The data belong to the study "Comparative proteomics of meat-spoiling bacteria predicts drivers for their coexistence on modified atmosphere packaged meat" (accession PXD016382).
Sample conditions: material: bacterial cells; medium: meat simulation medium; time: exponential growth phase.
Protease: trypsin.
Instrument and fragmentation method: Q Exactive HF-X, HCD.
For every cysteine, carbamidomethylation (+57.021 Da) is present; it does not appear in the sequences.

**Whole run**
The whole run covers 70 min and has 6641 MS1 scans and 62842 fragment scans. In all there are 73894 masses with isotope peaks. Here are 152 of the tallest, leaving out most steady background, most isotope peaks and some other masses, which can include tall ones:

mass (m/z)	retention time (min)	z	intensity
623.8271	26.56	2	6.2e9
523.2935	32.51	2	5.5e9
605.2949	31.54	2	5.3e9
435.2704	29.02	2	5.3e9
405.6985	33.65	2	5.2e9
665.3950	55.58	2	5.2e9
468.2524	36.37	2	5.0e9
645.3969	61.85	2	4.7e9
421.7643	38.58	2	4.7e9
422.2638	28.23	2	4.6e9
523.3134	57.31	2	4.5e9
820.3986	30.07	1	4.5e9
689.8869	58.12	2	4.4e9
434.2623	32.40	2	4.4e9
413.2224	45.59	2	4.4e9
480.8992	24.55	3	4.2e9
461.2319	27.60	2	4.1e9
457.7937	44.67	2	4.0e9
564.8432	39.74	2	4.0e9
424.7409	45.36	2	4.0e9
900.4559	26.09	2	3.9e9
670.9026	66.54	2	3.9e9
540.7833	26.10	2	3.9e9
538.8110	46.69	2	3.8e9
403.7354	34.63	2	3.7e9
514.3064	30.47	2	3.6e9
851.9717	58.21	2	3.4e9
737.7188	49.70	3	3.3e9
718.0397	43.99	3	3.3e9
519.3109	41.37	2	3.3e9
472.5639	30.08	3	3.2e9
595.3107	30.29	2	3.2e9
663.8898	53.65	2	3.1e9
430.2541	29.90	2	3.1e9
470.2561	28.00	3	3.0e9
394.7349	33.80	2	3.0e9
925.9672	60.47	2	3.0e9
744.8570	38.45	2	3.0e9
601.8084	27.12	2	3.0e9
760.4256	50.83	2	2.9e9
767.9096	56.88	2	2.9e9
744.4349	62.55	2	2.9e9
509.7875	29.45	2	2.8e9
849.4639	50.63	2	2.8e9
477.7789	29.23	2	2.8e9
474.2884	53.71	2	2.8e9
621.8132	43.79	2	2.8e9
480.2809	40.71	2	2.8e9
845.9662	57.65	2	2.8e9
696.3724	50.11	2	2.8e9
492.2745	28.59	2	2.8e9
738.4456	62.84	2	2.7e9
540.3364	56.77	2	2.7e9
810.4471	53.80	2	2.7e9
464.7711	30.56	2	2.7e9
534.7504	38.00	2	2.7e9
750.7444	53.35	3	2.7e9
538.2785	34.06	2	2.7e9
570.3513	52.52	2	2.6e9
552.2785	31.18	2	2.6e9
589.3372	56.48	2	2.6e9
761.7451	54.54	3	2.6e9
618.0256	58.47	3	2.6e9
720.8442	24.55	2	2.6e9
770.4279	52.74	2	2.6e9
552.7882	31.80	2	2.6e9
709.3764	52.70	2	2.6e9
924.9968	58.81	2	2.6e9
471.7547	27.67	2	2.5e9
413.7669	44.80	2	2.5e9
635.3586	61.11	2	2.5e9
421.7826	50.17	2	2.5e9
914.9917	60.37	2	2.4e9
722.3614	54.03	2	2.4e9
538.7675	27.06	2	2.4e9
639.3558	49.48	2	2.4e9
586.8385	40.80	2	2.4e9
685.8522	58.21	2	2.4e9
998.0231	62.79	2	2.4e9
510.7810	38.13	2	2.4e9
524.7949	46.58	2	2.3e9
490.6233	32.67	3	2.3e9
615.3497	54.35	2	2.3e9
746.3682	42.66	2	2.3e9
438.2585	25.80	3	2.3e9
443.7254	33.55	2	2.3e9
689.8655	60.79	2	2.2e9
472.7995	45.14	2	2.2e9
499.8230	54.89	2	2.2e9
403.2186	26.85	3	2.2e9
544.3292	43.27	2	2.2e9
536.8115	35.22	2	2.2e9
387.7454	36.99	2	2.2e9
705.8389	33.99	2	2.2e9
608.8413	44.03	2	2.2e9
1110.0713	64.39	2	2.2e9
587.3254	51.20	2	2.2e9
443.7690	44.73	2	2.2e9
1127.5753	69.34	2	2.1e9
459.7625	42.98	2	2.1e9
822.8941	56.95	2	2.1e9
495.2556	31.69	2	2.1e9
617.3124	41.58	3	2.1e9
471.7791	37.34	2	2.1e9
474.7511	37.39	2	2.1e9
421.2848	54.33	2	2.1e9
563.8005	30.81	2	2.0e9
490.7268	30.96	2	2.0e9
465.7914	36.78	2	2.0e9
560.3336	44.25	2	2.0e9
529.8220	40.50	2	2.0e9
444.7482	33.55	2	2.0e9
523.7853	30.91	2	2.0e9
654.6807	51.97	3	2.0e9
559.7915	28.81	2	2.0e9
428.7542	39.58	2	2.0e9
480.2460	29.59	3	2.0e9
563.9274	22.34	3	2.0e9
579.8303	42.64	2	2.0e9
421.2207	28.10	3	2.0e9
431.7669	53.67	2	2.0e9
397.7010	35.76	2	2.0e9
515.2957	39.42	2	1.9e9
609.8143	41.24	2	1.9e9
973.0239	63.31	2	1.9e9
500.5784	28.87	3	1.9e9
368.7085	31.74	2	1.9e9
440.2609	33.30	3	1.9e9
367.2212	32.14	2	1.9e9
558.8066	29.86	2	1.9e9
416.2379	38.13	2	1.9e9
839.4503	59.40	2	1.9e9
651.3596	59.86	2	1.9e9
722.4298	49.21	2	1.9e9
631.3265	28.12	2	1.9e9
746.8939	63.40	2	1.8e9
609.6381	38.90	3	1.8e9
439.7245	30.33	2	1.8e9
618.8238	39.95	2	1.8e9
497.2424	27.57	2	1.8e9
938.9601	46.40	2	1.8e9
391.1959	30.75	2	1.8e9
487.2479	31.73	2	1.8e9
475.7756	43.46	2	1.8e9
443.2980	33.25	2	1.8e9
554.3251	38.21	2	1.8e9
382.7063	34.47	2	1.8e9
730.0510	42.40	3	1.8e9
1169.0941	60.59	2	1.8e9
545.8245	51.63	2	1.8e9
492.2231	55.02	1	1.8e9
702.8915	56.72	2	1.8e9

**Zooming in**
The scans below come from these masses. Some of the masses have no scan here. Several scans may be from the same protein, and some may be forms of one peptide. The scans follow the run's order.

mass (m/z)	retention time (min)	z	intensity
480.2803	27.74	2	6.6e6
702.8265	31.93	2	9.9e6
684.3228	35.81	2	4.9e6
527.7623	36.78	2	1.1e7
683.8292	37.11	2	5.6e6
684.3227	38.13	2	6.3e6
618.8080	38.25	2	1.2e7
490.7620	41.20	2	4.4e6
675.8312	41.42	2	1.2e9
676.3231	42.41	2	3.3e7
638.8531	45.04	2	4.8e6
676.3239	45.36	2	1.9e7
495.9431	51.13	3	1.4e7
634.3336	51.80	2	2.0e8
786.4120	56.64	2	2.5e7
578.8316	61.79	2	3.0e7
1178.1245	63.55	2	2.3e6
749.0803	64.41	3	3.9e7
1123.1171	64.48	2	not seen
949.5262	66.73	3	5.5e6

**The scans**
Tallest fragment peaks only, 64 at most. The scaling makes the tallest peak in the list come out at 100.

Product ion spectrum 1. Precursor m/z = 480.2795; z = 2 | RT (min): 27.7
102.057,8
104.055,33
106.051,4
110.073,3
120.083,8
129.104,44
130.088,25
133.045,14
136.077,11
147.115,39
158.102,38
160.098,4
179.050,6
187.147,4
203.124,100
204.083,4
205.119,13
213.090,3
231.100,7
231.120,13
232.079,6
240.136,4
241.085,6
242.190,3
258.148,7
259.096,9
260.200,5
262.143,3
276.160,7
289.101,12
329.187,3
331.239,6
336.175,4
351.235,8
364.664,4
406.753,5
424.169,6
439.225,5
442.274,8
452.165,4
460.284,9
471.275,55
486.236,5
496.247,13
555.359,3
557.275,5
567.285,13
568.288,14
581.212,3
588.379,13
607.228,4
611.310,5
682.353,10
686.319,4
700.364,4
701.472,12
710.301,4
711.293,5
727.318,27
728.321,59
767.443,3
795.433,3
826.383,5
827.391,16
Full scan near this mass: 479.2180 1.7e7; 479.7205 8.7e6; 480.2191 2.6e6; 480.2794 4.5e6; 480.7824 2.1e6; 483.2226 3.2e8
Peptide call: EEIKEAIK
Confidence: 99%
Not ruled out: -
Ion assignments:
102.057,8 = a1
104.055,33 = ?
106.051,4 = ?
110.073,3 = ?
120.083,8 = ?
129.104,44 = y1-H2O
130.088,25 = y1-NH3
133.045,14 = ?
136.077,11 = ?
147.115,39 = y1
158.102,38 = ?
160.098,4 = ?
179.050,6 = ?
187.147,4 = ?
203.124,100 = ?
204.083,4 = ?
205.119,13 = ?
213.090,3 = ?
231.100,7 = a2
231.120,13 = ?
232.079,6 = ?
240.136,4 = ?
241.085,6 = b2-H2O
242.190,3 = y2-H2O
258.148,7 = ?
259.096,9 = b2
260.200,5 = y2
262.143,3 = ?
276.160,7 = ?
289.101,12 = ?
329.187,3 = int KEA
331.239,6 = y3
336.175,4 = ?
351.235,8 = y6 2+
364.664,4 = ?
406.753,5 = y7-H2O 2+
424.169,6 = ?
439.225,5 = ?
442.274,8 = y4-H2O
452.165,4 = ?
460.284,9 = y4
471.275,55 = precursor-H2O 2+
486.236,5 = ?
496.247,13 = ?
555.359,3 = ?
557.275,5 = ?
567.285,13 = ?
568.288,14 = ?
581.212,3 = ?
588.379,13 = y5
607.228,4 = ?
611.310,5 = b5-H2O
682.353,10 = b6-H2O
686.319,4 = ?
700.364,4 = b6
701.472,12 = y6
710.301,4 = ?
711.293,5 = ?
727.318,27 = ?
728.321,59 = ?
767.443,3 = ?
795.433,3 = b7-H2O
826.383,5 = ?
827.391,16 = ?
Probably co-isolated: MVCAGYEK [z=2] - b2 231.120, y2 276.160, y3 439.225, y4 496.247, y5 567.285, y6 727.318, y7 826.383

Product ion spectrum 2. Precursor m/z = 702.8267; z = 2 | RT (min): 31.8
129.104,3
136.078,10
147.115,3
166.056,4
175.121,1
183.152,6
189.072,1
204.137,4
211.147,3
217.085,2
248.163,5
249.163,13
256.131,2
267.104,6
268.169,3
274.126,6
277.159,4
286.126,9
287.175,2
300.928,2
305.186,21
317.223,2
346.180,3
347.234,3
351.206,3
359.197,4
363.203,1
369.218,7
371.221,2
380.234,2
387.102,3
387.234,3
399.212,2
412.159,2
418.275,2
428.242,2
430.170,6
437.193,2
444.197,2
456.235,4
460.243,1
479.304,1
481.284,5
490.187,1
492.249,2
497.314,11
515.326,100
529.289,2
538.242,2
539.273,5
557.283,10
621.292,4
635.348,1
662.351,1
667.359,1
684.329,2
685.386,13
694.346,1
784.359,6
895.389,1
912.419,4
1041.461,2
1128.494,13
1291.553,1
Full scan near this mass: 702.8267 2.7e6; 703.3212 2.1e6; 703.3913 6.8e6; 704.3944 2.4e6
Peptide call: LYSEQYEESTR
Confidence: 99%
Not ruled out: -
Ion assignments:
129.104,3 = ?
136.078,10 = Y immonium
147.115,3 = ?
166.056,4 = ?
175.121,1 = y1
183.152,6 = ?
189.072,1 = ?
204.137,4 = ?
211.147,3 = ?
217.085,2 = ?
248.163,5 = ?
249.163,13 = a2
256.131,2 = ?
267.104,6 = ?
268.169,3 = ?
274.126,6 = ?
277.159,4 = b2
286.126,9 = ?
287.175,2 = ?
300.928,2 = ?
305.186,21 = ?
317.223,2 = ?
346.180,3 = b3-H2O
347.234,3 = ?
351.206,3 = ?
359.197,4 = ?
363.203,1 = y3
369.218,7 = ?
371.221,2 = ?
380.234,2 = ?
387.102,3 = ?
387.234,3 = ?
399.212,2 = ?
412.159,2 = ?
418.275,2 = ?
428.242,2 = ?
430.170,6 = ?
437.193,2 = ?
444.197,2 = ?
456.235,4 = ?
460.243,1 = ?
479.304,1 = ?
481.284,5 = ?
490.187,1 = ?
492.249,2 = y4
497.314,11 = ?
515.326,100 = ?
529.289,2 = ?
538.242,2 = ?
539.273,5 = ?
557.283,10 = ?
621.292,4 = b5
635.348,1 = ?
662.351,1 = ?
667.359,1 = ?
684.329,2 = ?
685.386,13 = ?
694.346,1 = ?
784.359,6 = b6
895.389,1 = b7-H2O
912.419,4 = y7
1041.461,2 = y8
1128.494,13 = y9
1291.553,1 = y10

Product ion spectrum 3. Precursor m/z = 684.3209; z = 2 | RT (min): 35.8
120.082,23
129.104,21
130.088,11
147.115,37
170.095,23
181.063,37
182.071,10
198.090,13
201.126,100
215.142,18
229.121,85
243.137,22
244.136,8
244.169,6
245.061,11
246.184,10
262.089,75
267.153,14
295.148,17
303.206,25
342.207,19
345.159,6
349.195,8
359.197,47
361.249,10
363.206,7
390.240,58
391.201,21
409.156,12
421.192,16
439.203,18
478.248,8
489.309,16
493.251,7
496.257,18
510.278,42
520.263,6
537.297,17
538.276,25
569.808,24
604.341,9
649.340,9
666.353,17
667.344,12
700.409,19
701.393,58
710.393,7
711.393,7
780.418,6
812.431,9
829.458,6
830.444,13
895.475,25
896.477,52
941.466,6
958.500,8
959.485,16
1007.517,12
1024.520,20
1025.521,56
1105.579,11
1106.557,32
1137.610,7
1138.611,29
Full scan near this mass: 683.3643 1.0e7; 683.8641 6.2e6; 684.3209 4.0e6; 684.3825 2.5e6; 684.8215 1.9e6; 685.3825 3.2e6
Peptide call: NM[+15.9949]FEEPN[+0.9840]QTIK
Confidence: 50%
Not ruled out: NM[+15.9949]FEEPN[+0.9840]QTLK 50%
I/L variants: identical fragment masses.
Ion assignments (best match):
120.082,23 = F immonium
129.104,21 = y1-H2O
130.088,11 = y1-NH3
147.115,37 = y1
170.095,23 = ?
181.063,37 = ?
182.071,10 = ?
198.090,13 = b2-CH4SO
201.126,100 = ?
215.142,18 = ?
229.121,85 = ?
243.137,22 = ?
244.136,8 = ?
244.169,6 = ?
245.061,11 = b2-NH3
246.184,10 = ?
262.089,75 = b2
267.153,14 = ?
295.148,17 = ?
303.206,25 = ?
342.207,19 = ?
345.159,6 = b3-CH4SO
349.195,8 = ?
359.197,47 = ?
361.249,10 = y3
363.206,7 = ?
390.240,58 = ?
391.201,21 = ?
409.156,12 = b3
421.192,16 = ?
439.203,18 = ?
478.248,8 = ?
489.309,16 = y4
493.251,7 = ?
496.257,18 = ?
510.278,42 = ?
520.263,6 = ?
537.297,17 = ?
538.276,25 = ?
569.808,24 = ?
604.341,9 = y5
649.340,9 = ?
666.353,17 = ?
667.344,12 = ?
700.409,19 = ?
701.393,58 = y6
710.393,7 = ?
711.393,7 = ?
780.418,6 = ?
812.431,9 = y7-H2O
829.458,6 = ?
830.444,13 = y7
895.475,25 = ?
896.477,52 = ?
941.466,6 = y8-H2O
958.500,8 = ?
959.485,16 = y8
1007.517,12 = ?
1024.520,20 = ?
1025.521,56 = ?
1105.579,11 = ?
1106.557,32 = y9
1137.610,7 = ?
1138.611,29 = ?

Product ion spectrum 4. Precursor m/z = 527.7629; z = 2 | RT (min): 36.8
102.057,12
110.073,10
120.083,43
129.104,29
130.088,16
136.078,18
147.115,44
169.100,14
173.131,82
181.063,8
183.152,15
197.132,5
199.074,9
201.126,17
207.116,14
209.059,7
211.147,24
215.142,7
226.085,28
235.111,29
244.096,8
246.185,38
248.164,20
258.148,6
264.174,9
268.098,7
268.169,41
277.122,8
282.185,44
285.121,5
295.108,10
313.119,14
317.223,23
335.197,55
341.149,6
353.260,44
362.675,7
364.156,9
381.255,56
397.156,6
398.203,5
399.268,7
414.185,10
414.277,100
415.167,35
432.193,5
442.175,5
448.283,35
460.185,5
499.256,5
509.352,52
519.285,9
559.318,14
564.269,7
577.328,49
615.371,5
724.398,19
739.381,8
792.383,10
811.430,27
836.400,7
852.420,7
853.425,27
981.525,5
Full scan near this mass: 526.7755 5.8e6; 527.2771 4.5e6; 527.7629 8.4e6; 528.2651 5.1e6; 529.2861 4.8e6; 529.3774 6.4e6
Peptide call: ENSFEISTK
Confidence: 99%
Not ruled out: -
Ion assignments:
102.057,12 = a1
110.073,10 = ?
120.083,43 = F immonium
129.104,29 = y1-H2O
130.088,16 = y1-NH3
136.078,18 = ?
147.115,44 = y1
169.100,14 = ?
173.131,82 = ?
181.063,8 = ?
183.152,15 = ?
197.132,5 = ?
199.074,9 = ?
201.126,17 = ?
207.116,14 = ?
209.059,7 = ?
211.147,24 = ?
215.142,7 = ?
226.085,28 = b2-H2O
235.111,29 = ?
244.096,8 = b2
246.185,38 = ?
248.164,20 = y2
258.148,6 = ?
264.174,9 = ?
268.098,7 = ?
268.169,41 = ?
277.122,8 = ?
282.185,44 = ?
285.121,5 = ?
295.108,10 = ?
313.119,14 = b3-H2O
317.223,23 = ?
335.197,55 = y3
341.149,6 = ?
353.260,44 = ?
362.675,7 = ?
364.156,9 = int SFE
381.255,56 = ?
397.156,6 = ?
398.203,5 = ?
399.268,7 = ?
414.185,10 = ?
414.277,100 = ?
415.167,35 = ?
432.193,5 = ?
442.175,5 = ?
448.283,35 = y4
460.185,5 = b4-H2O
499.256,5 = ?
509.352,52 = ?
519.285,9 = ?
559.318,14 = y5-H2O
564.269,7 = ?
577.328,49 = y5
615.371,5 = ?
724.398,19 = y6
739.381,8 = ?
792.383,10 = ?
811.430,27 = y7
836.400,7 = ?
852.420,7 = ?
853.425,27 = ?
981.525,5 = ?

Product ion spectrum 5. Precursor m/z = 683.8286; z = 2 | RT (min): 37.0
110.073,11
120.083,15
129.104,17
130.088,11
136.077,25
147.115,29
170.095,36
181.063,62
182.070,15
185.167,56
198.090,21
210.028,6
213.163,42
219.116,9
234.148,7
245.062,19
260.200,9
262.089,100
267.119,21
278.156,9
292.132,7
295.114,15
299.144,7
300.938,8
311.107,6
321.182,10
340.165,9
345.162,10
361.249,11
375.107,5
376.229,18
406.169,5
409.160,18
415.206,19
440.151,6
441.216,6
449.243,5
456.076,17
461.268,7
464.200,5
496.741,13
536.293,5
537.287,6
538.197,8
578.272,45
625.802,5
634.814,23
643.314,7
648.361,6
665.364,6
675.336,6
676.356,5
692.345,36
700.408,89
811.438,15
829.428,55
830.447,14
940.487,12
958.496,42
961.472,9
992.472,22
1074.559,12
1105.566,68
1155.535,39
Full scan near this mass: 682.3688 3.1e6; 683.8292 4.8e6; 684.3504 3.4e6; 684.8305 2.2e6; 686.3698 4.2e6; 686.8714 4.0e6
Peptide call: NM[+15.9949]FEEPNQTIK
Confidence: 50%
Not ruled out: NM[+15.9949]FEEPNQTLK 50%
I/L variants: identical fragment masses.
Ion assignments (best match):
110.073,11 = ?
120.083,15 = F immonium
129.104,17 = y1-H2O
130.088,11 = y1-NH3
136.077,25 = ?
147.115,29 = y1
170.095,36 = ?
181.063,62 = ?
182.070,15 = ?
185.167,56 = ?
198.090,21 = b2-CH4SO
210.028,6 = ?
213.163,42 = ?
219.116,9 = ?
234.148,7 = ?
245.062,19 = b2-NH3
260.200,9 = y2
262.089,100 = b2
267.119,21 = ?
278.156,9 = ?
292.132,7 = ?
295.114,15 = ?
299.144,7 = ?
300.938,8 = ?
311.107,6 = ?
321.182,10 = ?
340.165,9 = int PNQ
345.162,10 = b3-CH4SO
361.249,11 = y3
375.107,5 = ?
376.229,18 = ?
406.169,5 = int FEE
409.160,18 = b3
415.206,19 = ?
440.151,6 = ?
441.216,6 = int PNQT
449.243,5 = ?
456.076,17 = ?
461.268,7 = ?
464.200,5 = ?
496.741,13 = ?
536.293,5 = ?
537.287,6 = ?
538.197,8 = ?
578.272,45 = ?
625.802,5 = ?
634.814,23 = ?
643.314,7 = ?
648.361,6 = ?
665.364,6 = ?
675.336,6 = ?
676.356,5 = ?
692.345,36 = ?
700.408,89 = y6
811.438,15 = y7-H2O
829.428,55 = ?
830.447,14 = ?
940.487,12 = y8-H2O
958.496,42 = y8
961.472,9 = ?
992.472,22 = ?
1074.559,12 = ?
1105.566,68 = y9
1155.535,39 = ?

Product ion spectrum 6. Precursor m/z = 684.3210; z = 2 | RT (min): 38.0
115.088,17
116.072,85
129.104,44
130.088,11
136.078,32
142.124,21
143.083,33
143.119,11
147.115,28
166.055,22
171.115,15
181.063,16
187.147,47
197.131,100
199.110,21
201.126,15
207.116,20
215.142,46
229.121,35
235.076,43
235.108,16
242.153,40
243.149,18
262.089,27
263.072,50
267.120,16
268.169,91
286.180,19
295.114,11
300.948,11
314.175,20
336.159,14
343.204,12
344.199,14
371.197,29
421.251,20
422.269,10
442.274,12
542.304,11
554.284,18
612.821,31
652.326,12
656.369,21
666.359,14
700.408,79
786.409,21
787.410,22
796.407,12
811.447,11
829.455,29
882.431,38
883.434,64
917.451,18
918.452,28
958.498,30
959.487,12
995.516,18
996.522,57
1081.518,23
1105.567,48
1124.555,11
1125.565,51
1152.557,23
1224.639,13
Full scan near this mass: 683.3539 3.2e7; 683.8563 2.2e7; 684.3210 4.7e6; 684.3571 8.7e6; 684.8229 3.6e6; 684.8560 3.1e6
Peptide call: N[+0.9840]M[+15.9949]FEEPNQTIK
Confidence: 50%
Not ruled out: N[+0.9840]M[+15.9949]FEEPNQTLK 50%
I/L variants: identical fragment masses.
Ion assignments (best match):
115.088,17 = ?
116.072,85 = ?
129.104,44 = y1-H2O
130.088,11 = y1-NH3
136.078,32 = ?
142.124,21 = ?
143.083,33 = ?
143.119,11 = ?
147.115,28 = y1
166.055,22 = ?
171.115,15 = ?
181.063,16 = ?
187.147,47 = ?
197.131,100 = ?
199.110,21 = ?
201.126,15 = ?
207.116,20 = ?
215.142,46 = ?
229.121,35 = ?
235.076,43 = a2
235.108,16 = ?
242.153,40 = ?
243.149,18 = ?
262.089,27 = ?
263.072,50 = b2
267.120,16 = ?
268.169,91 = ?
286.180,19 = ?
295.114,11 = ?
300.948,11 = ?
314.175,20 = ?
336.159,14 = ?
343.204,12 = ?
344.199,14 = ?
371.197,29 = ?
421.251,20 = ?
422.269,10 = ?
442.274,12 = ?
542.304,11 = ?
554.284,18 = ?
612.821,31 = ?
652.326,12 = precursor-CH4SO 2+
656.369,21 = ?
666.359,14 = ?
700.408,79 = y6
786.409,21 = ?
787.410,22 = ?
796.407,12 = ?
811.447,11 = y7-H2O
829.455,29 = y7
882.431,38 = ?
883.434,64 = ?
917.451,18 = ?
918.452,28 = ?
958.498,30 = y8
959.487,12 = ?
995.516,18 = ?
996.522,57 = ?
1081.518,23 = ?
1105.567,48 = y9
1124.555,11 = ?
1125.565,51 = ?
1152.557,23 = ?
1224.639,13 = ?

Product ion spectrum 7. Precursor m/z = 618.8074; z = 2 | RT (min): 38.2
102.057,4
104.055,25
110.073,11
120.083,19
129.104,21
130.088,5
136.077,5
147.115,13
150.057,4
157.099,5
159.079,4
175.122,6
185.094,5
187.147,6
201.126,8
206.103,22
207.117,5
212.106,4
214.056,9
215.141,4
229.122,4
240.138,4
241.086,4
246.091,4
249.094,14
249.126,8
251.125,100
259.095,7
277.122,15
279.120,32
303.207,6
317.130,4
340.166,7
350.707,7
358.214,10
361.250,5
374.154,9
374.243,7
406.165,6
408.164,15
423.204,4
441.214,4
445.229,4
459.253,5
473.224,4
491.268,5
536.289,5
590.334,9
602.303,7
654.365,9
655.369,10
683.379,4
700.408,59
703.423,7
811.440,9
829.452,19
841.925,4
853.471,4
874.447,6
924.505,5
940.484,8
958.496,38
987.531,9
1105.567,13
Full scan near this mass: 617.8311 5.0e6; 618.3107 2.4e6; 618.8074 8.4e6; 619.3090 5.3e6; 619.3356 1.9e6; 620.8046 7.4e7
Peptide call: MFEEPNQTIK
Confidence: 50%
Not ruled out: MFEEPNQTLK 50%
I/L variants: identical fragment masses.
Ion assignments (best match):
102.057,4 = E immonium
104.055,25 = M immonium
110.073,11 = ?
120.083,19 = F immonium
129.104,21 = y1-H2O
130.088,5 = y1-NH3
136.077,5 = ?
147.115,13 = y1
150.057,4 = ?
157.099,5 = ?
159.079,4 = ?
175.122,6 = ?
185.094,5 = ?
187.147,6 = int TI-CO
201.126,8 = ?
206.103,22 = ?
207.117,5 = ?
212.106,4 = int PN
214.056,9 = ?
215.141,4 = int TI
229.122,4 = ?
240.138,4 = ?
241.086,4 = int EE-H2O
246.091,4 = ?
249.094,14 = ?
249.126,8 = int FE-CO
251.125,100 = a2
259.095,7 = int EE
277.122,15 = int FE
279.120,32 = b2
303.207,6 = ?
317.130,4 = ?
340.166,7 = int PNQ
350.707,7 = y6 2+
358.214,10 = ?
361.250,5 = y3
374.154,9 = ?
374.243,7 = ?
406.165,6 = int FEE
408.164,15 = b3
423.204,4 = ?
441.214,4 = int PNQT
445.229,4 = ?
459.253,5 = ?
473.224,4 = ?
491.268,5 = ?
536.289,5 = ?
590.334,9 = ?
602.303,7 = ?
654.365,9 = ?
655.369,10 = ?
683.379,4 = y6-NH3
700.408,59 = y6
703.423,7 = ?
811.440,9 = y7-H2O
829.452,19 = y7
841.925,4 = ?
853.471,4 = ?
874.447,6 = ?
924.505,5 = ?
940.484,8 = y8-H2O
958.496,38 = y8
987.531,9 = ?
1105.567,13 = y9

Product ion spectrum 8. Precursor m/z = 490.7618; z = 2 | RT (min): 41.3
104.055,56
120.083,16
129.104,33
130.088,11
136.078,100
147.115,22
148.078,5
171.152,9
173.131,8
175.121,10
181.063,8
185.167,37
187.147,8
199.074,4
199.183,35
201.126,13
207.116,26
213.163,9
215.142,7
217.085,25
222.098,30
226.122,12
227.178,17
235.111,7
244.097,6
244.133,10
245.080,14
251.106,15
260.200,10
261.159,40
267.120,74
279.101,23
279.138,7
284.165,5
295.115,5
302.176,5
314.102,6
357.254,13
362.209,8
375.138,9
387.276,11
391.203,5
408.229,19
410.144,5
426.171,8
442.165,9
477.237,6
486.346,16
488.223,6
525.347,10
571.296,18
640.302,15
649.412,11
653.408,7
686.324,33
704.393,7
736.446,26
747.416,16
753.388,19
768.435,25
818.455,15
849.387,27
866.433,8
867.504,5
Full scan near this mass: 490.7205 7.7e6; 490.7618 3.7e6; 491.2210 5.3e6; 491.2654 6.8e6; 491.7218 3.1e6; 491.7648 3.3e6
Peptide call: DESYVVIR
Confidence: 99%
Not ruled out: -
Ion assignments:
104.055,56 = ?
120.083,16 = ?
129.104,33 = ?
130.088,11 = ?
136.078,100 = Y immonium
147.115,22 = ?
148.078,5 = ?
171.152,9 = ?
173.131,8 = ?
175.121,10 = y1
181.063,8 = ?
185.167,37 = ?
187.147,8 = ?
199.074,4 = ?
199.183,35 = ?
201.126,13 = ?
207.116,26 = ?
213.163,9 = ?
215.142,7 = ?
217.085,25 = a2
222.098,30 = ?
226.122,12 = ?
227.178,17 = ?
235.111,7 = ?
244.097,6 = ?
244.133,10 = ?
245.080,14 = b2
251.106,15 = ?
260.200,10 = ?
261.159,40 = ?
267.120,74 = ?
279.101,23 = ?
279.138,7 = ?
284.165,5 = ?
295.115,5 = ?
302.176,5 = ?
314.102,6 = b3-H2O
357.254,13 = ?
362.209,8 = ?
375.138,9 = ?
387.276,11 = y3
391.203,5 = ?
408.229,19 = ?
410.144,5 = ?
426.171,8 = ?
442.165,9 = ?
477.237,6 = ?
486.346,16 = y4
488.223,6 = ?
525.347,10 = ?
571.296,18 = ?
640.302,15 = ?
649.412,11 = y5
653.408,7 = ?
686.324,33 = ?
704.393,7 = ?
736.446,26 = y6
747.416,16 = ?
753.388,19 = ?
768.435,25 = ?
818.455,15 = ?
849.387,27 = ?
866.433,8 = ?
867.504,5 = ?
Probably co-isolated: MYDYFNK [z=2] - y1 147.115, y2 261.159, b2 295.115, y3 408.229, b3 410.144, y4 571.296, y5 686.324, y6 849.387

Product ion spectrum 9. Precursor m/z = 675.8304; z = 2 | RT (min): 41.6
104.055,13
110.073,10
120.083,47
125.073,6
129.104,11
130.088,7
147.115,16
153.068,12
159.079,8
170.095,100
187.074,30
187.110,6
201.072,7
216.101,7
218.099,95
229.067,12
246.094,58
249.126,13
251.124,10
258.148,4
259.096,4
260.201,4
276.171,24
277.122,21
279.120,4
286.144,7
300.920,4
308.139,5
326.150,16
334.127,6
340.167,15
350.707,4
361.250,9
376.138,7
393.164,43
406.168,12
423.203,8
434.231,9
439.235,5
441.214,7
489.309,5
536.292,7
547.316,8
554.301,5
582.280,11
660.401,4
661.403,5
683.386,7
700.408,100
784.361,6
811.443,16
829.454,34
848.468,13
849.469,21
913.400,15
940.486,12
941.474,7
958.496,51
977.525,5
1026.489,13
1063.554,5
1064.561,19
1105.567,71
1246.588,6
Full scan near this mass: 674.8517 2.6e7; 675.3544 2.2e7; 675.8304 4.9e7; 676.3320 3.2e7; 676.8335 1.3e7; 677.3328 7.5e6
Peptide call: NMFEEPNQTIK
Confidence: 50%
Not ruled out: NMFEEPNQTLK 50%
I/L variants: identical fragment masses.
Ion assignments (best match):
104.055,13 = M immonium
110.073,10 = ?
120.083,47 = F immonium
125.073,6 = ?
129.104,11 = y1-H2O
130.088,7 = y1-NH3
147.115,16 = y1
153.068,12 = ?
159.079,8 = ?
170.095,100 = ?
187.074,30 = ?
187.110,6 = ?
201.072,7 = ?
216.101,7 = ?
218.099,95 = a2
229.067,12 = b2-NH3
246.094,58 = b2
249.126,13 = int FE-CO
251.124,10 = int MF-CO
258.148,4 = ?
259.096,4 = int EE
260.201,4 = y2
276.171,24 = ?
277.122,21 = int FE
279.120,4 = int MF
286.144,7 = ?
300.920,4 = ?
308.139,5 = ?
326.150,16 = ?
334.127,6 = ?
340.167,15 = int PNQ
350.707,4 = y6 2+
361.250,9 = y3
376.138,7 = b3-NH3
393.164,43 = b3
406.168,12 = int FEE
423.203,8 = ?
434.231,9 = ?
439.235,5 = ?
441.214,7 = int PNQT
489.309,5 = y4
536.292,7 = ?
547.316,8 = ?
554.301,5 = int PNQTI
582.280,11 = ?
660.401,4 = ?
661.403,5 = ?
683.386,7 = y6-NH3
700.408,100 = y6
784.361,6 = ?
811.443,16 = y7-H2O
829.454,34 = y7
848.468,13 = ?
849.469,21 = ?
913.400,15 = ?
940.486,12 = y8-H2O
941.474,7 = y8-NH3
958.496,51 = y8
977.525,5 = ?
1026.489,13 = ?
1063.554,5 = ?
1064.561,19 = ?
1105.567,71 = y9
1246.588,6 = ?

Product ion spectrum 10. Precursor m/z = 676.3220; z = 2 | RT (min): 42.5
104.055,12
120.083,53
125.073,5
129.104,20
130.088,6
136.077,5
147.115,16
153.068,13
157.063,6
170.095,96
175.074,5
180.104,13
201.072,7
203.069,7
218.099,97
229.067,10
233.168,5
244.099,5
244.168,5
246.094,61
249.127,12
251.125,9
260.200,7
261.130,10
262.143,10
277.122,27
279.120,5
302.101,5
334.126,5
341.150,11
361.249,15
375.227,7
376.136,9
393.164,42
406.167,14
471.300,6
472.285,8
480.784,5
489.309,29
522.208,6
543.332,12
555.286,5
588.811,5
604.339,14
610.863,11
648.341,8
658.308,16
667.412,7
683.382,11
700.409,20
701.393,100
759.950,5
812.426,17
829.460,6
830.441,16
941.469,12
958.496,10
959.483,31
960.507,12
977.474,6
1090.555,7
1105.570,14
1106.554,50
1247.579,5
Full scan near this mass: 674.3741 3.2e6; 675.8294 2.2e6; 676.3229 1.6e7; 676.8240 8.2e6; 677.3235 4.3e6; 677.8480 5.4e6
Peptide call: NMFEEPN[+0.9840]QTIK
Confidence: 50%
Not ruled out: NMFEEPN[+0.9840]QTLK 50%
I/L variants: identical fragment masses.
Ion assignments (best match):
104.055,12 = M immonium
120.083,53 = F immonium
125.073,5 = ?
129.104,20 = y1-H2O
130.088,6 = y1-NH3
136.077,5 = ?
147.115,16 = y1
153.068,13 = ?
157.063,6 = ?
170.095,96 = ?
175.074,5 = ?
180.104,13 = ?
201.072,7 = ?
203.069,7 = ?
218.099,97 = a2
229.067,10 = b2-NH3
233.168,5 = ?
244.099,5 = ?
244.168,5 = ?
246.094,61 = b2
249.127,12 = int FE-CO
251.125,9 = int MF-CO
260.200,7 = y2
261.130,10 = ?
262.143,10 = ?
277.122,27 = int FE
279.120,5 = int MF
302.101,5 = ?
334.126,5 = ?
341.150,11 = int PN[+0.9840]Q
361.249,15 = y3
375.227,7 = ?
376.136,9 = b3-NH3
393.164,42 = b3
406.167,14 = int FEE
471.300,6 = y4-H2O
472.285,8 = y4-NH3
480.784,5 = ?
489.309,29 = y4
522.208,6 = b4
543.332,12 = ?
555.286,5 = int PN[+0.9840]QTI
588.811,5 = ?
604.339,14 = y5
610.863,11 = ?
648.341,8 = ?
658.308,16 = ?
667.412,7 = ?
683.382,11 = y6-H2O
700.409,20 = ?
701.393,100 = y6
759.950,5 = ?
812.426,17 = y7-H2O
829.460,6 = ?
830.441,16 = y7
941.469,12 = y8-H2O
958.496,10 = ?
959.483,31 = y8
960.507,12 = ?
977.474,6 = ?
1090.555,7 = ?
1105.570,14 = ?
1106.554,50 = y9
1247.579,5 = ?

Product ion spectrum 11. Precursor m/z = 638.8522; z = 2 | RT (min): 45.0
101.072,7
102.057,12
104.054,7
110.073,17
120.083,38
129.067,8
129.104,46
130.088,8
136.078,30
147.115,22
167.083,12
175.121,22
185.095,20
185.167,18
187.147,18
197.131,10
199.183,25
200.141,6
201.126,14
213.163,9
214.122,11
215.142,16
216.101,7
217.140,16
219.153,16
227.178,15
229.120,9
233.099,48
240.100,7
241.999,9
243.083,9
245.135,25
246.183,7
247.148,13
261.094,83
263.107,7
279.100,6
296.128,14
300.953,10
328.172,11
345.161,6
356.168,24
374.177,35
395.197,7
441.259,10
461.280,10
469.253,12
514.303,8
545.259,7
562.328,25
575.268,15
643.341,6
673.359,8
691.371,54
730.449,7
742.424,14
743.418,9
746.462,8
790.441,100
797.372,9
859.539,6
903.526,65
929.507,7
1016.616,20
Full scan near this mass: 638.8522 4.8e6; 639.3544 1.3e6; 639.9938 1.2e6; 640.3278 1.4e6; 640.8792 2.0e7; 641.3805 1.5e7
Peptide call: EMIIVETSGAVK
Confidence: 99%
Not ruled out: -
Ion assignments:
101.072,7 = int GA-CO
102.057,12 = a1
104.054,7 = M immonium
110.073,17 = ?
120.083,38 = ?
129.067,8 = int GA
129.104,46 = y1-H2O
130.088,8 = y1-NH3
136.078,30 = ?
147.115,22 = y1
167.083,12 = ?
175.121,22 = ?
185.095,20 = ?
185.167,18 = int IV-CO
187.147,18 = ?
197.131,10 = ?
199.183,25 = int II-CO
200.141,6 = ?
201.126,14 = int VE-CO
213.163,9 = int IV
214.122,11 = ?
215.142,16 = ?
216.101,7 = int SGA
217.140,16 = int MI-CO
219.153,16 = ?
227.178,15 = int II
229.120,9 = int VE
233.099,48 = a2
240.100,7 = ?
241.999,9 = ?
243.083,9 = b2-H2O
245.135,25 = int MI
246.183,7 = y2
247.148,13 = ?
261.094,83 = b2
263.107,7 = ?
279.100,6 = ?
296.128,14 = ?
300.953,10 = ?
328.172,11 = ?
345.161,6 = ?
356.168,24 = b3-H2O
374.177,35 = b3
395.197,7 = ?
441.259,10 = ?
461.280,10 = y5
469.253,12 = b4-H2O
514.303,8 = ?
545.259,7 = ?
562.328,25 = y6
575.268,15 = ?
643.341,6 = ?
673.359,8 = y7-H2O
691.371,54 = y7
730.449,7 = ?
742.424,14 = ?
743.418,9 = ?
746.462,8 = ?
790.441,100 = y8
797.372,9 = ?
859.539,6 = ?
903.526,65 = y9
929.507,7 = ?
1016.616,20 = y10

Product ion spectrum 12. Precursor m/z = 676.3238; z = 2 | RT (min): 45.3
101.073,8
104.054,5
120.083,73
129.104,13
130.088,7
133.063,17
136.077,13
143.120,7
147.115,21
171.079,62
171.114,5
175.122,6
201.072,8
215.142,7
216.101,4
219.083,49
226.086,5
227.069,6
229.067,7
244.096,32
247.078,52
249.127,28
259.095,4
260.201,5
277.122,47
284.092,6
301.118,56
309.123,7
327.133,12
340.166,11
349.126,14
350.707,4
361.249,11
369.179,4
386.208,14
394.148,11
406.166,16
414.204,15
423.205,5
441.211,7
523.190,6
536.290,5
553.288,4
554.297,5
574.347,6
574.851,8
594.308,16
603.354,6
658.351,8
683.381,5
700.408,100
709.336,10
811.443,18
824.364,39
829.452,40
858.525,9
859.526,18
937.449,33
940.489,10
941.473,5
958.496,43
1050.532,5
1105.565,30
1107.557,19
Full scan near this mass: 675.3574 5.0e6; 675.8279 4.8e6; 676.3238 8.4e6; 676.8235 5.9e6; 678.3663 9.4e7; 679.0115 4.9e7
Peptide call: N[+0.9840]MFEEPNQTIK
Confidence: 50%
Not ruled out: N[+0.9840]MFEEPNQTLK 50%
I/L variants: identical fragment masses.
Ion assignments (best match):
101.073,8 = Q immonium
104.054,5 = M immonium
120.083,73 = F immonium
129.104,13 = y1-H2O
130.088,7 = y1-NH3
133.063,17 = ?
136.077,13 = ?
143.120,7 = ?
147.115,21 = y1
171.079,62 = ?
171.114,5 = ?
175.122,6 = ?
201.072,8 = ?
215.142,7 = int TI
216.101,4 = ?
219.083,49 = a2
226.086,5 = ?
227.069,6 = ?
229.067,7 = b2-H2O
244.096,32 = ?
247.078,52 = b2
249.127,28 = int FE-CO
259.095,4 = int EE
260.201,5 = y2
277.122,47 = int FE
284.092,6 = ?
301.118,56 = ?
309.123,7 = ?
327.133,12 = ?
340.166,11 = int PNQ
349.126,14 = ?
350.707,4 = y6 2+
361.249,11 = y3
369.179,4 = ?
386.208,14 = ?
394.148,11 = b3
406.166,16 = int FEE
414.204,15 = ?
423.205,5 = ?
441.211,7 = ?
523.190,6 = b4
536.290,5 = ?
553.288,4 = y9 2+
554.297,5 = int PNQTI
574.347,6 = ?
574.851,8 = ?
594.308,16 = ?
603.354,6 = y5
658.351,8 = ?
683.381,5 = y6-NH3
700.408,100 = y6
709.336,10 = ?
811.443,18 = y7-H2O
824.364,39 = ?
829.452,40 = y7
858.525,9 = ?
859.526,18 = ?
937.449,33 = ?
940.489,10 = y8-H2O
941.473,5 = y8-NH3
958.496,43 = y8
1050.532,5 = ?
1105.565,30 = y9
1107.557,19 = ?

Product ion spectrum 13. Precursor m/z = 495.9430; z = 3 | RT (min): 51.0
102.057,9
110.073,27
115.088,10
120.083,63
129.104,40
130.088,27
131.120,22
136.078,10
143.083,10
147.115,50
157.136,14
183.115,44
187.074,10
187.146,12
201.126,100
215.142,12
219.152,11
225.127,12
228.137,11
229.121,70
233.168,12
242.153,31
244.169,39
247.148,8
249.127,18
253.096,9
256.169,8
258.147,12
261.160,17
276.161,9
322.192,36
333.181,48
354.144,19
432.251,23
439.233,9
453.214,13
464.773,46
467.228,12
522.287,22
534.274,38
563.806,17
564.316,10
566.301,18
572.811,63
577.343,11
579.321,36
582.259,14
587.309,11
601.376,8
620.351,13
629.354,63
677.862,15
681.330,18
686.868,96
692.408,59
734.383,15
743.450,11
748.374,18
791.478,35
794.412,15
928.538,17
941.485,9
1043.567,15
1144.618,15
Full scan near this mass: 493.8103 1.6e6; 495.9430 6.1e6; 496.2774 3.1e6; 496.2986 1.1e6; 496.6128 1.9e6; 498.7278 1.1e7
Peptide call: LDITDHVIFVGEK
Confidence: 99%
Not ruled out: -
Ion assignments:
102.057,9 = E immonium
110.073,27 = H immonium
115.088,10 = ?
120.083,63 = F immonium
129.104,40 = y1-H2O
130.088,27 = y1-NH3
131.120,22 = ?
136.078,10 = ?
143.083,10 = ?
147.115,50 = y1
157.136,14 = ?
183.115,44 = ?
187.074,10 = int GE
187.146,12 = int IT-CO
201.126,100 = a2
215.142,12 = int IT
219.152,11 = int FV-CO
225.127,12 = ?
228.137,11 = ?
229.121,70 = b2
233.168,12 = ?
242.153,31 = ?
244.169,39 = ?
247.148,8 = int FV
249.127,18 = ?
253.096,9 = int DH
256.169,8 = ?
258.147,12 = y2-H2O
261.160,17 = ?
276.161,9 = y2
322.192,36 = ?
333.181,48 = y3
354.144,19 = int TDH
432.251,23 = y4
439.233,9 = ?
453.214,13 = int TDHV
464.773,46 = y8 2+
467.228,12 = int ITDH
522.287,22 = y9 2+
534.274,38 = ?
563.806,17 = y10-H2O 2+
564.316,10 = ?
566.301,18 = ?
572.811,63 = y10 2+
577.343,11 = ?
579.321,36 = y5
582.259,14 = ?
587.309,11 = ?
601.376,8 = ?
620.351,13 = y11-H2O 2+
629.354,63 = y11 2+
677.862,15 = y12-H2O 2+
681.330,18 = ?
686.868,96 = y12 2+
692.408,59 = y6
734.383,15 = ?
743.450,11 = ?
748.374,18 = ?
791.478,35 = y7
794.412,15 = b7
928.538,17 = y8
941.485,9 = ?
1043.567,15 = y9
1144.618,15 = y10

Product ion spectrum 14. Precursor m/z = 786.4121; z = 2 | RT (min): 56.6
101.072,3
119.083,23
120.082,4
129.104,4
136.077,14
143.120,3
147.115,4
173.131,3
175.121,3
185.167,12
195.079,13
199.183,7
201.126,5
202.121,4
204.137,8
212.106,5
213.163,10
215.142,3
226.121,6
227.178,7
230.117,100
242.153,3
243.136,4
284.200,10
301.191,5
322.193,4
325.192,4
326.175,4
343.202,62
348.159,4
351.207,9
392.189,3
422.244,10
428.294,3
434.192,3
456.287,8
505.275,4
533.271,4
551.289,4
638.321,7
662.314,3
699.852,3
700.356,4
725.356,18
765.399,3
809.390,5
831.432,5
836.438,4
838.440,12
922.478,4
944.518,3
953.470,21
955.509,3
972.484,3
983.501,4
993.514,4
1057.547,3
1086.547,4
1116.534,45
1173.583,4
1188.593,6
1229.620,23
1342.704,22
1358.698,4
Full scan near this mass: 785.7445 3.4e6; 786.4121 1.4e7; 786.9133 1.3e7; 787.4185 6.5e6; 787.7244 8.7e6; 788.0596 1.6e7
Peptide call: TQLLYDISSEAFGK
Confidence: 99%
Not ruled out: -
Ion assignments:
101.072,3 = Q immonium
119.083,23 = ?
120.082,4 = F immonium
129.104,4 = y1-H2O
136.077,14 = Y immonium
143.120,3 = ?
147.115,4 = y1
173.131,3 = int IS-CO
175.121,3 = ?
185.167,12 = ?
195.079,13 = ?
199.183,7 = int LL-CO
201.126,5 = int IS
202.121,4 = a2
204.137,8 = y2
212.106,5 = b2-H2O
213.163,10 = ?
215.142,3 = ?
226.121,6 = ?
227.178,7 = int LL
230.117,100 = b2
242.153,3 = int QL
243.136,4 = ?
284.200,10 = ?
301.191,5 = ?
322.193,4 = ?
325.192,4 = b3-H2O
326.175,4 = b3-NH3
343.202,62 = b3
348.159,4 = int EAF
351.207,9 = y3
392.189,3 = int LYD
422.244,10 = y4
428.294,3 = a4
434.192,3 = ?
456.287,8 = b4
505.275,4 = int LLYD
533.271,4 = ?
551.289,4 = y5
638.321,7 = y6
662.314,3 = ?
699.852,3 = ?
700.356,4 = ?
725.356,18 = y7
765.399,3 = ?
809.390,5 = ?
831.432,5 = ?
836.438,4 = ?
838.440,12 = y8
922.478,4 = ?
944.518,3 = ?
953.470,21 = y9
955.509,3 = ?
972.484,3 = ?
983.501,4 = ?
993.514,4 = ?
1057.547,3 = ?
1086.547,4 = ?
1116.534,45 = y10
1173.583,4 = ?
1188.593,6 = ?
1229.620,23 = y11
1342.704,22 = y12
1358.698,4 = ?
Probably co-isolated: VIAVDELGQIVDGDK [z=2] - b2 213.163, b3 284.200, y4 434.192, y8 831.432, y9 944.518, y11 1188.593, y13 1358.698

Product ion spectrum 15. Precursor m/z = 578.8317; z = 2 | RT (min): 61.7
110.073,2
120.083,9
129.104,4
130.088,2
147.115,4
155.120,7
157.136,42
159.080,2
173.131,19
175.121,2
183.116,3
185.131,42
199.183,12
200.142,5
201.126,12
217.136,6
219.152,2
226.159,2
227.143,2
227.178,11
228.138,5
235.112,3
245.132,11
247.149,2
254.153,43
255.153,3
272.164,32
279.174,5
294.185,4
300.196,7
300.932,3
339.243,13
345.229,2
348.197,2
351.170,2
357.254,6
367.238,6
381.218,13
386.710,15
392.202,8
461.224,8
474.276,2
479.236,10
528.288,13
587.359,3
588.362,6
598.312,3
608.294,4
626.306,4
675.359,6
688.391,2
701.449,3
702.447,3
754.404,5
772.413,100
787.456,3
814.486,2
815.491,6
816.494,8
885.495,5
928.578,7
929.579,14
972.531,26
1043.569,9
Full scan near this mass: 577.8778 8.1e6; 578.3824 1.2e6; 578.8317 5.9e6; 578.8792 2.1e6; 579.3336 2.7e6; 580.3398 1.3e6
Peptide call: LASIPFFSFK
Confidence: 99%
Not ruled out: -
Ion assignments:
110.073,2 = ?
120.083,9 = F immonium
129.104,4 = y1-H2O
130.088,2 = y1-NH3
147.115,4 = y1
155.120,7 = ?
157.136,42 = a2
159.080,2 = int AS
173.131,19 = int SI-CO
175.121,2 = ?
183.116,3 = int SI-H2O
185.131,42 = b2
199.183,12 = ?
200.142,5 = ?
201.126,12 = int SI
217.136,6 = int PF-CO
219.152,2 = ?
226.159,2 = ?
227.143,2 = ?
227.178,11 = ?
228.138,5 = ?
235.112,3 = int FS
245.132,11 = int PF
247.149,2 = ?
254.153,43 = b3-H2O
255.153,3 = ?
272.164,32 = b3
279.174,5 = ?
294.185,4 = y2
300.196,7 = ?
300.932,3 = ?
339.243,13 = ?
345.229,2 = ?
348.197,2 = ?
351.170,2 = ?
357.254,6 = ?
367.238,6 = b4-H2O
381.218,13 = y3
386.710,15 = y6 2+
392.202,8 = int PFF
461.224,8 = ?
474.276,2 = ?
479.236,10 = int PFFS
528.288,13 = y4
587.359,3 = ?
588.362,6 = ?
598.312,3 = ?
608.294,4 = ?
626.306,4 = int PFFSF
675.359,6 = y5
688.391,2 = ?
701.449,3 = ?
702.447,3 = ?
754.404,5 = y6-H2O
772.413,100 = y6
787.456,3 = ?
814.486,2 = ?
815.491,6 = ?
816.494,8 = ?
885.495,5 = y7
928.578,7 = ?
929.579,14 = ?
972.531,26 = y8
1043.569,9 = y9
Probably co-isolated: LLLNIIEGIR [z=2] - y1 175.121, b2 227.178, y3 345.229, y4 474.276, y5 587.359, y7 814.486

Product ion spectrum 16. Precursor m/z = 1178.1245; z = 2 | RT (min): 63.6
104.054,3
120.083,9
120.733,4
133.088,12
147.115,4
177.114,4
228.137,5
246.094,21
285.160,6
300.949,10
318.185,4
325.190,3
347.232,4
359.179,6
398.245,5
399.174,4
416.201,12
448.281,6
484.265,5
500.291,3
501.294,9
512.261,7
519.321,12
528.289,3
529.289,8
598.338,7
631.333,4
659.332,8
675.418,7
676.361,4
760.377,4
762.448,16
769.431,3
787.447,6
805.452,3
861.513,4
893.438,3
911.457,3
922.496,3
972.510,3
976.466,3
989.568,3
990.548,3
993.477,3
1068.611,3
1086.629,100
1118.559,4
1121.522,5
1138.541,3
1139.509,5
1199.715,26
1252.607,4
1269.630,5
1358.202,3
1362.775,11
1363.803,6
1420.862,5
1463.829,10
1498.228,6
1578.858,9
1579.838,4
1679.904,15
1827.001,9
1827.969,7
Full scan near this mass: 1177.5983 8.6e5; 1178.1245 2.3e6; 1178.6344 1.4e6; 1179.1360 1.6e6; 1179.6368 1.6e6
Peptide call: MNIGLFTDTYLPQVSGVATSIK
Confidence: 85%
Not ruled out: -
Ion assignments:
104.054,3 = M immonium
120.083,9 = F immonium
120.733,4 = ?
133.088,12 = ?
147.115,4 = y1
177.114,4 = ?
228.137,5 = int NI
246.094,21 = b2
285.160,6 = int NIG
300.949,10 = ?
318.185,4 = int GLF
325.190,3 = int PQV
347.232,4 = y3
359.179,6 = b3
398.245,5 = int NIGL
399.174,4 = b4-NH3
416.201,12 = b4
448.281,6 = y4
484.265,5 = ?
500.291,3 = ?
501.294,9 = a5
512.261,7 = b5-NH3
519.321,12 = y5
528.289,3 = ?
529.289,8 = b5
598.338,7 = ?
631.333,4 = ?
659.332,8 = b6-NH3
675.418,7 = y7
676.361,4 = b6
760.377,4 = b7-NH3
762.448,16 = y8
769.431,3 = ?
787.447,6 = ?
805.452,3 = ?
861.513,4 = y9
893.438,3 = ?
911.457,3 = ?
922.496,3 = ?
972.510,3 = ?
976.466,3 = b9-NH3
989.568,3 = y10
990.548,3 = ?
993.477,3 = b9
1068.611,3 = y11-H2O
1086.629,100 = y11
1118.559,4 = ?
1121.522,5 = ?
1138.541,3 = b10-H2O
1139.509,5 = b10-NH3
1199.715,26 = y12
1252.607,4 = b11-NH3
1269.630,5 = b11
1358.202,3 = ?
1362.775,11 = y13
1363.803,6 = ?
1420.862,5 = ?
1463.829,10 = y14
1498.228,6 = ?
1578.858,9 = y15
1579.838,4 = ?
1679.904,15 = y16
1827.001,9 = ?
1827.969,7 = ?

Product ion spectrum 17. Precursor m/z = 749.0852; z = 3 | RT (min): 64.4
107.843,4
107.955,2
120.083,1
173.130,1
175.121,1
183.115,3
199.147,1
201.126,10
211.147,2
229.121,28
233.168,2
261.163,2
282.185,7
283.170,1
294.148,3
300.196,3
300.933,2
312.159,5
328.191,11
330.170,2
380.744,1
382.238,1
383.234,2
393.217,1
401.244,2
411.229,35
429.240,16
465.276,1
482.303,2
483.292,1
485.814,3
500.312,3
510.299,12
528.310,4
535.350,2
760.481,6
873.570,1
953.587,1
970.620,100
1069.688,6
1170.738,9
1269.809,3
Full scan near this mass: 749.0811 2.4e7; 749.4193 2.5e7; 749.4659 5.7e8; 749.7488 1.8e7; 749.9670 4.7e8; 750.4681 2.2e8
Peptide call: LFVQDEDLASTILAELDKPK
Confidence: 60%
Not ruled out: -
Ion assignments:
107.843,4 = ?
107.955,2 = ?
120.083,1 = F immonium
173.130,1 = ?
175.121,1 = ?
183.115,3 = ?
199.147,1 = ?
201.126,10 = ?
211.147,2 = ?
229.121,28 = ?
233.168,2 = a2
261.163,2 = b2
282.185,7 = ?
283.170,1 = ?
294.148,3 = ?
300.196,3 = ?
300.933,2 = ?
312.159,5 = ?
328.191,11 = ?
330.170,2 = ?
380.744,1 = ?
382.238,1 = ?
383.234,2 = ?
393.217,1 = ?
401.244,2 = ?
411.229,35 = ?
429.240,16 = ?
465.276,1 = ?
482.303,2 = ?
483.292,1 = ?
485.814,3 = ?
500.312,3 = ?
510.299,12 = ?
528.310,4 = ?
535.350,2 = ?
760.481,6 = ?
873.570,1 = ?
953.587,1 = ?
970.620,100 = ?
1069.688,6 = ?
1170.738,9 = ?
1269.809,3 = ?

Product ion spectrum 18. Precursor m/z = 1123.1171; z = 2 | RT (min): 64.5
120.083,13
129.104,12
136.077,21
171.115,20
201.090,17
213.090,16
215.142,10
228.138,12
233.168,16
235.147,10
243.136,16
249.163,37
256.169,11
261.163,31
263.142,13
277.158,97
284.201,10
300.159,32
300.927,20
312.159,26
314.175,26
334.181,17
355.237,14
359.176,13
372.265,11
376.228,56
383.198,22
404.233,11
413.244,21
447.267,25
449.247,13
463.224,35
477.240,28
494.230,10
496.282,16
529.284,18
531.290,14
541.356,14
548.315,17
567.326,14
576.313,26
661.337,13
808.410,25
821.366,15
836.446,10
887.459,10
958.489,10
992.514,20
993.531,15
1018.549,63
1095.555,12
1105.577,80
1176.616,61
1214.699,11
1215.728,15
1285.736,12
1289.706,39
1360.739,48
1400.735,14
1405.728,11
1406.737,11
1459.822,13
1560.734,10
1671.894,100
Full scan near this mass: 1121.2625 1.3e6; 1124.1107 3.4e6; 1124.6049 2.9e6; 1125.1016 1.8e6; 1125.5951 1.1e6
Peptide call: LFVQDEDLASTILAELDKPK
Confidence: 60%
Not ruled out: -
Ion assignments:
120.083,13 = F immonium
129.104,12 = y1-H2O
136.077,21 = ?
171.115,20 = ?
201.090,17 = ?
213.090,16 = ?
215.142,10 = ?
228.138,12 = ?
233.168,16 = a2
235.147,10 = ?
243.136,16 = ?
249.163,37 = ?
256.169,11 = ?
261.163,31 = b2
263.142,13 = ?
277.158,97 = ?
284.201,10 = ?
300.159,32 = ?
300.927,20 = ?
312.159,26 = ?
314.175,26 = ?
334.181,17 = ?
355.237,14 = y3-NH3
359.176,13 = ?
372.265,11 = y3
376.228,56 = ?
383.198,22 = ?
404.233,11 = ?
413.244,21 = ?
447.267,25 = ?
449.247,13 = ?
463.224,35 = ?
477.240,28 = ?
494.230,10 = ?
496.282,16 = ?
529.284,18 = ?
531.290,14 = ?
541.356,14 = ?
548.315,17 = ?
567.326,14 = ?
576.313,26 = ?
661.337,13 = ?
808.410,25 = ?
821.366,15 = ?
836.446,10 = ?
887.459,10 = ?
958.489,10 = ?
992.514,20 = b18-H2O 2+
993.531,15 = ?
1018.549,63 = ?
1095.555,12 = ?
1105.577,80 = ?
1176.616,61 = ?
1214.699,11 = y11
1215.728,15 = ?
1285.736,12 = y12
1289.706,39 = ?
1360.739,48 = ?
1400.735,14 = ?
1405.728,11 = ?
1406.737,11 = ?
1459.822,13 = ?
1560.734,10 = ?
1671.894,100 = ?

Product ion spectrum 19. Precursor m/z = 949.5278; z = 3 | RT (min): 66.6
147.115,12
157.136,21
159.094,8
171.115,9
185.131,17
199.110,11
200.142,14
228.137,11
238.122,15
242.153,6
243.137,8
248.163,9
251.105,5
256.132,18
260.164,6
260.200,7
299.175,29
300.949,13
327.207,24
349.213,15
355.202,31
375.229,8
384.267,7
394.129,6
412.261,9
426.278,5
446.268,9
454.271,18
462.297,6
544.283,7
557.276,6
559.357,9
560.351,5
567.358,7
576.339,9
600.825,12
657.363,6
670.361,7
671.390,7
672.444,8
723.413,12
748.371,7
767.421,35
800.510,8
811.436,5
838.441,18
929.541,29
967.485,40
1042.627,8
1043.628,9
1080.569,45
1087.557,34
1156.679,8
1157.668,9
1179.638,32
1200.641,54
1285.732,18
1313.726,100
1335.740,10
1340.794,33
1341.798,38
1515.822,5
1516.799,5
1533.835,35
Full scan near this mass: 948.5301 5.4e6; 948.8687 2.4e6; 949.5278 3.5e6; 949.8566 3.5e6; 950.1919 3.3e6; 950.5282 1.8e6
Peptide call: DYDVVRPIEIIPTGVVLEDFNLTTK
Confidence: 99%
Not ruled out: -
Ion assignments:
147.115,12 = y1
157.136,21 = ?
159.094,8 = ?
171.115,9 = int PT-CO
185.131,17 = ?
199.110,11 = int PT
200.142,14 = int NL-CO
228.137,11 = int NL
238.122,15 = int PTG-H2O
242.153,6 = ?
243.137,8 = int IE
248.163,9 = y2
251.105,5 = a2
256.132,18 = int PTG
260.164,6 = ?
260.200,7 = ?
299.175,29 = ?
300.949,13 = ?
327.207,24 = ?
349.213,15 = y3
355.202,31 = int PTGV
375.229,8 = ?
384.267,7 = ?
394.129,6 = b3
412.261,9 = ?
426.278,5 = ?
446.268,9 = ?
454.271,18 = int PTGVV
462.297,6 = y4
544.283,7 = b9 2+
557.276,6 = ?
559.357,9 = ?
560.351,5 = ?
567.358,7 = int PTGVVL
576.339,9 = y5
600.825,12 = b10 2+
657.363,6 = b11 2+
670.361,7 = ?
671.390,7 = ?
672.444,8 = ?
723.413,12 = y6
748.371,7 = b6
767.421,35 = y14 2+
800.510,8 = ?
811.436,5 = ?
838.441,18 = y7
929.541,29 = ?
967.485,40 = y8
1042.627,8 = ?
1043.628,9 = ?
1080.569,45 = y9
1087.557,34 = b9
1156.679,8 = ?
1157.668,9 = ?
1179.638,32 = y10
1200.641,54 = b10
1285.732,18 = a11
1313.726,100 = b11
1335.740,10 = y12
1340.794,33 = ?
1341.798,38 = ?
1515.822,5 = y14-H2O
1516.799,5 = y14-NH3
1533.835,35 = y14

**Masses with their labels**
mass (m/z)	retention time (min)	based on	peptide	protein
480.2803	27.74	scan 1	EEIKEAIK	pdhA
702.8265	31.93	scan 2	LYSEQYEESTR	liaF
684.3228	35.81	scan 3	NM[+15.9949]FEEPN[+0.9840]QTIK (I or L uncertain)	pdhA
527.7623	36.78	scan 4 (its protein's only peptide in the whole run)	ENSFEISTK	DUF4352 domain-containing protein (A0AAW9K3S2) (rests on one peptide)
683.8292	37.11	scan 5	NM[+15.9949]FEEPNQTIK (I or L uncertain)	pdhA
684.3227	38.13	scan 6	N[+0.9840]M[+15.9949]FEEPNQTIK (I or L uncertain)	pdhA
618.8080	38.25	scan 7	MFEEPNQTIK (I or L uncertain)	pdhA
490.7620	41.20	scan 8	DESYVVIR	liaF
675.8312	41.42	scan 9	NMFEEPNQTIK (I or L uncertain)	pdhA
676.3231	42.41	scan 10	NMFEEPN[+0.9840]QTIK (I or L uncertain)	pdhA
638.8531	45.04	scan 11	EMIIVETSGAVK	liaF
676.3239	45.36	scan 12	N[+0.9840]MFEEPNQTIK (I or L uncertain)	pdhA
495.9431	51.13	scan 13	LDITDHVIFVGEK	Glycosyltransferase family 4 protein (A0AAW9K0Y7)
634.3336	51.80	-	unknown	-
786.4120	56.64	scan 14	TQLLYDISSEAFGK	Glycosyltransferase family 4 protein (A0AAW9K0Y7)
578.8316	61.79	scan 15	LASIPFFSFK	Glycosyltransferase family 4 protein (A0AAW9K0Y7)
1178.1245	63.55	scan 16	MNIGLFTDTYLPQVSGVATSIK	Glycosyltransferase family 4 protein (A0AAW9K0Y7)
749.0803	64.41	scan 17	LFVQDEDLASTILAELDKPK (uncertain)	Glycosyltransferase family 4 protein (A0AAW9K0Y7), if the peptide is right
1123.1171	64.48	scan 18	LFVQDEDLASTILAELDKPK (uncertain)	Glycosyltransferase family 4 protein (A0AAW9K0Y7), if the peptide is right
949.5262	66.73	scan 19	DYDVVRPIEIIPTGVVLEDFNLTTK	Glycosyltransferase family 4 protein (A0AAW9K0Y7)

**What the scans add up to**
- Scans 1, 3, 5, 6, 7, 9, 10 and 12: 3 peptides of Pyruvate dehydrogenase E1 component subunit alpha (pdhA, A0AAW9K911). These scans cover residues 325-332 and 348-358 of its 370 residues.
- Scans 2, 8 and 11: 3 peptides of Cell wall-active antibiotics response protein LiaF (liaF, A0AAW9JUN5). These scans cover residues 111-122, 169-176 and 219-229 of its 247 residues.
- Scans 13, 14, 15, 16 and 19: 5 peptides of Glycosyltransferase family 4 protein (RAK27_07640, A0AAW9K0Y7). These scans cover residues 1-22, 55-64, 164-188, 254-266 and 353-366 of its 394 residues. Scans 17 and 18 may belong here too.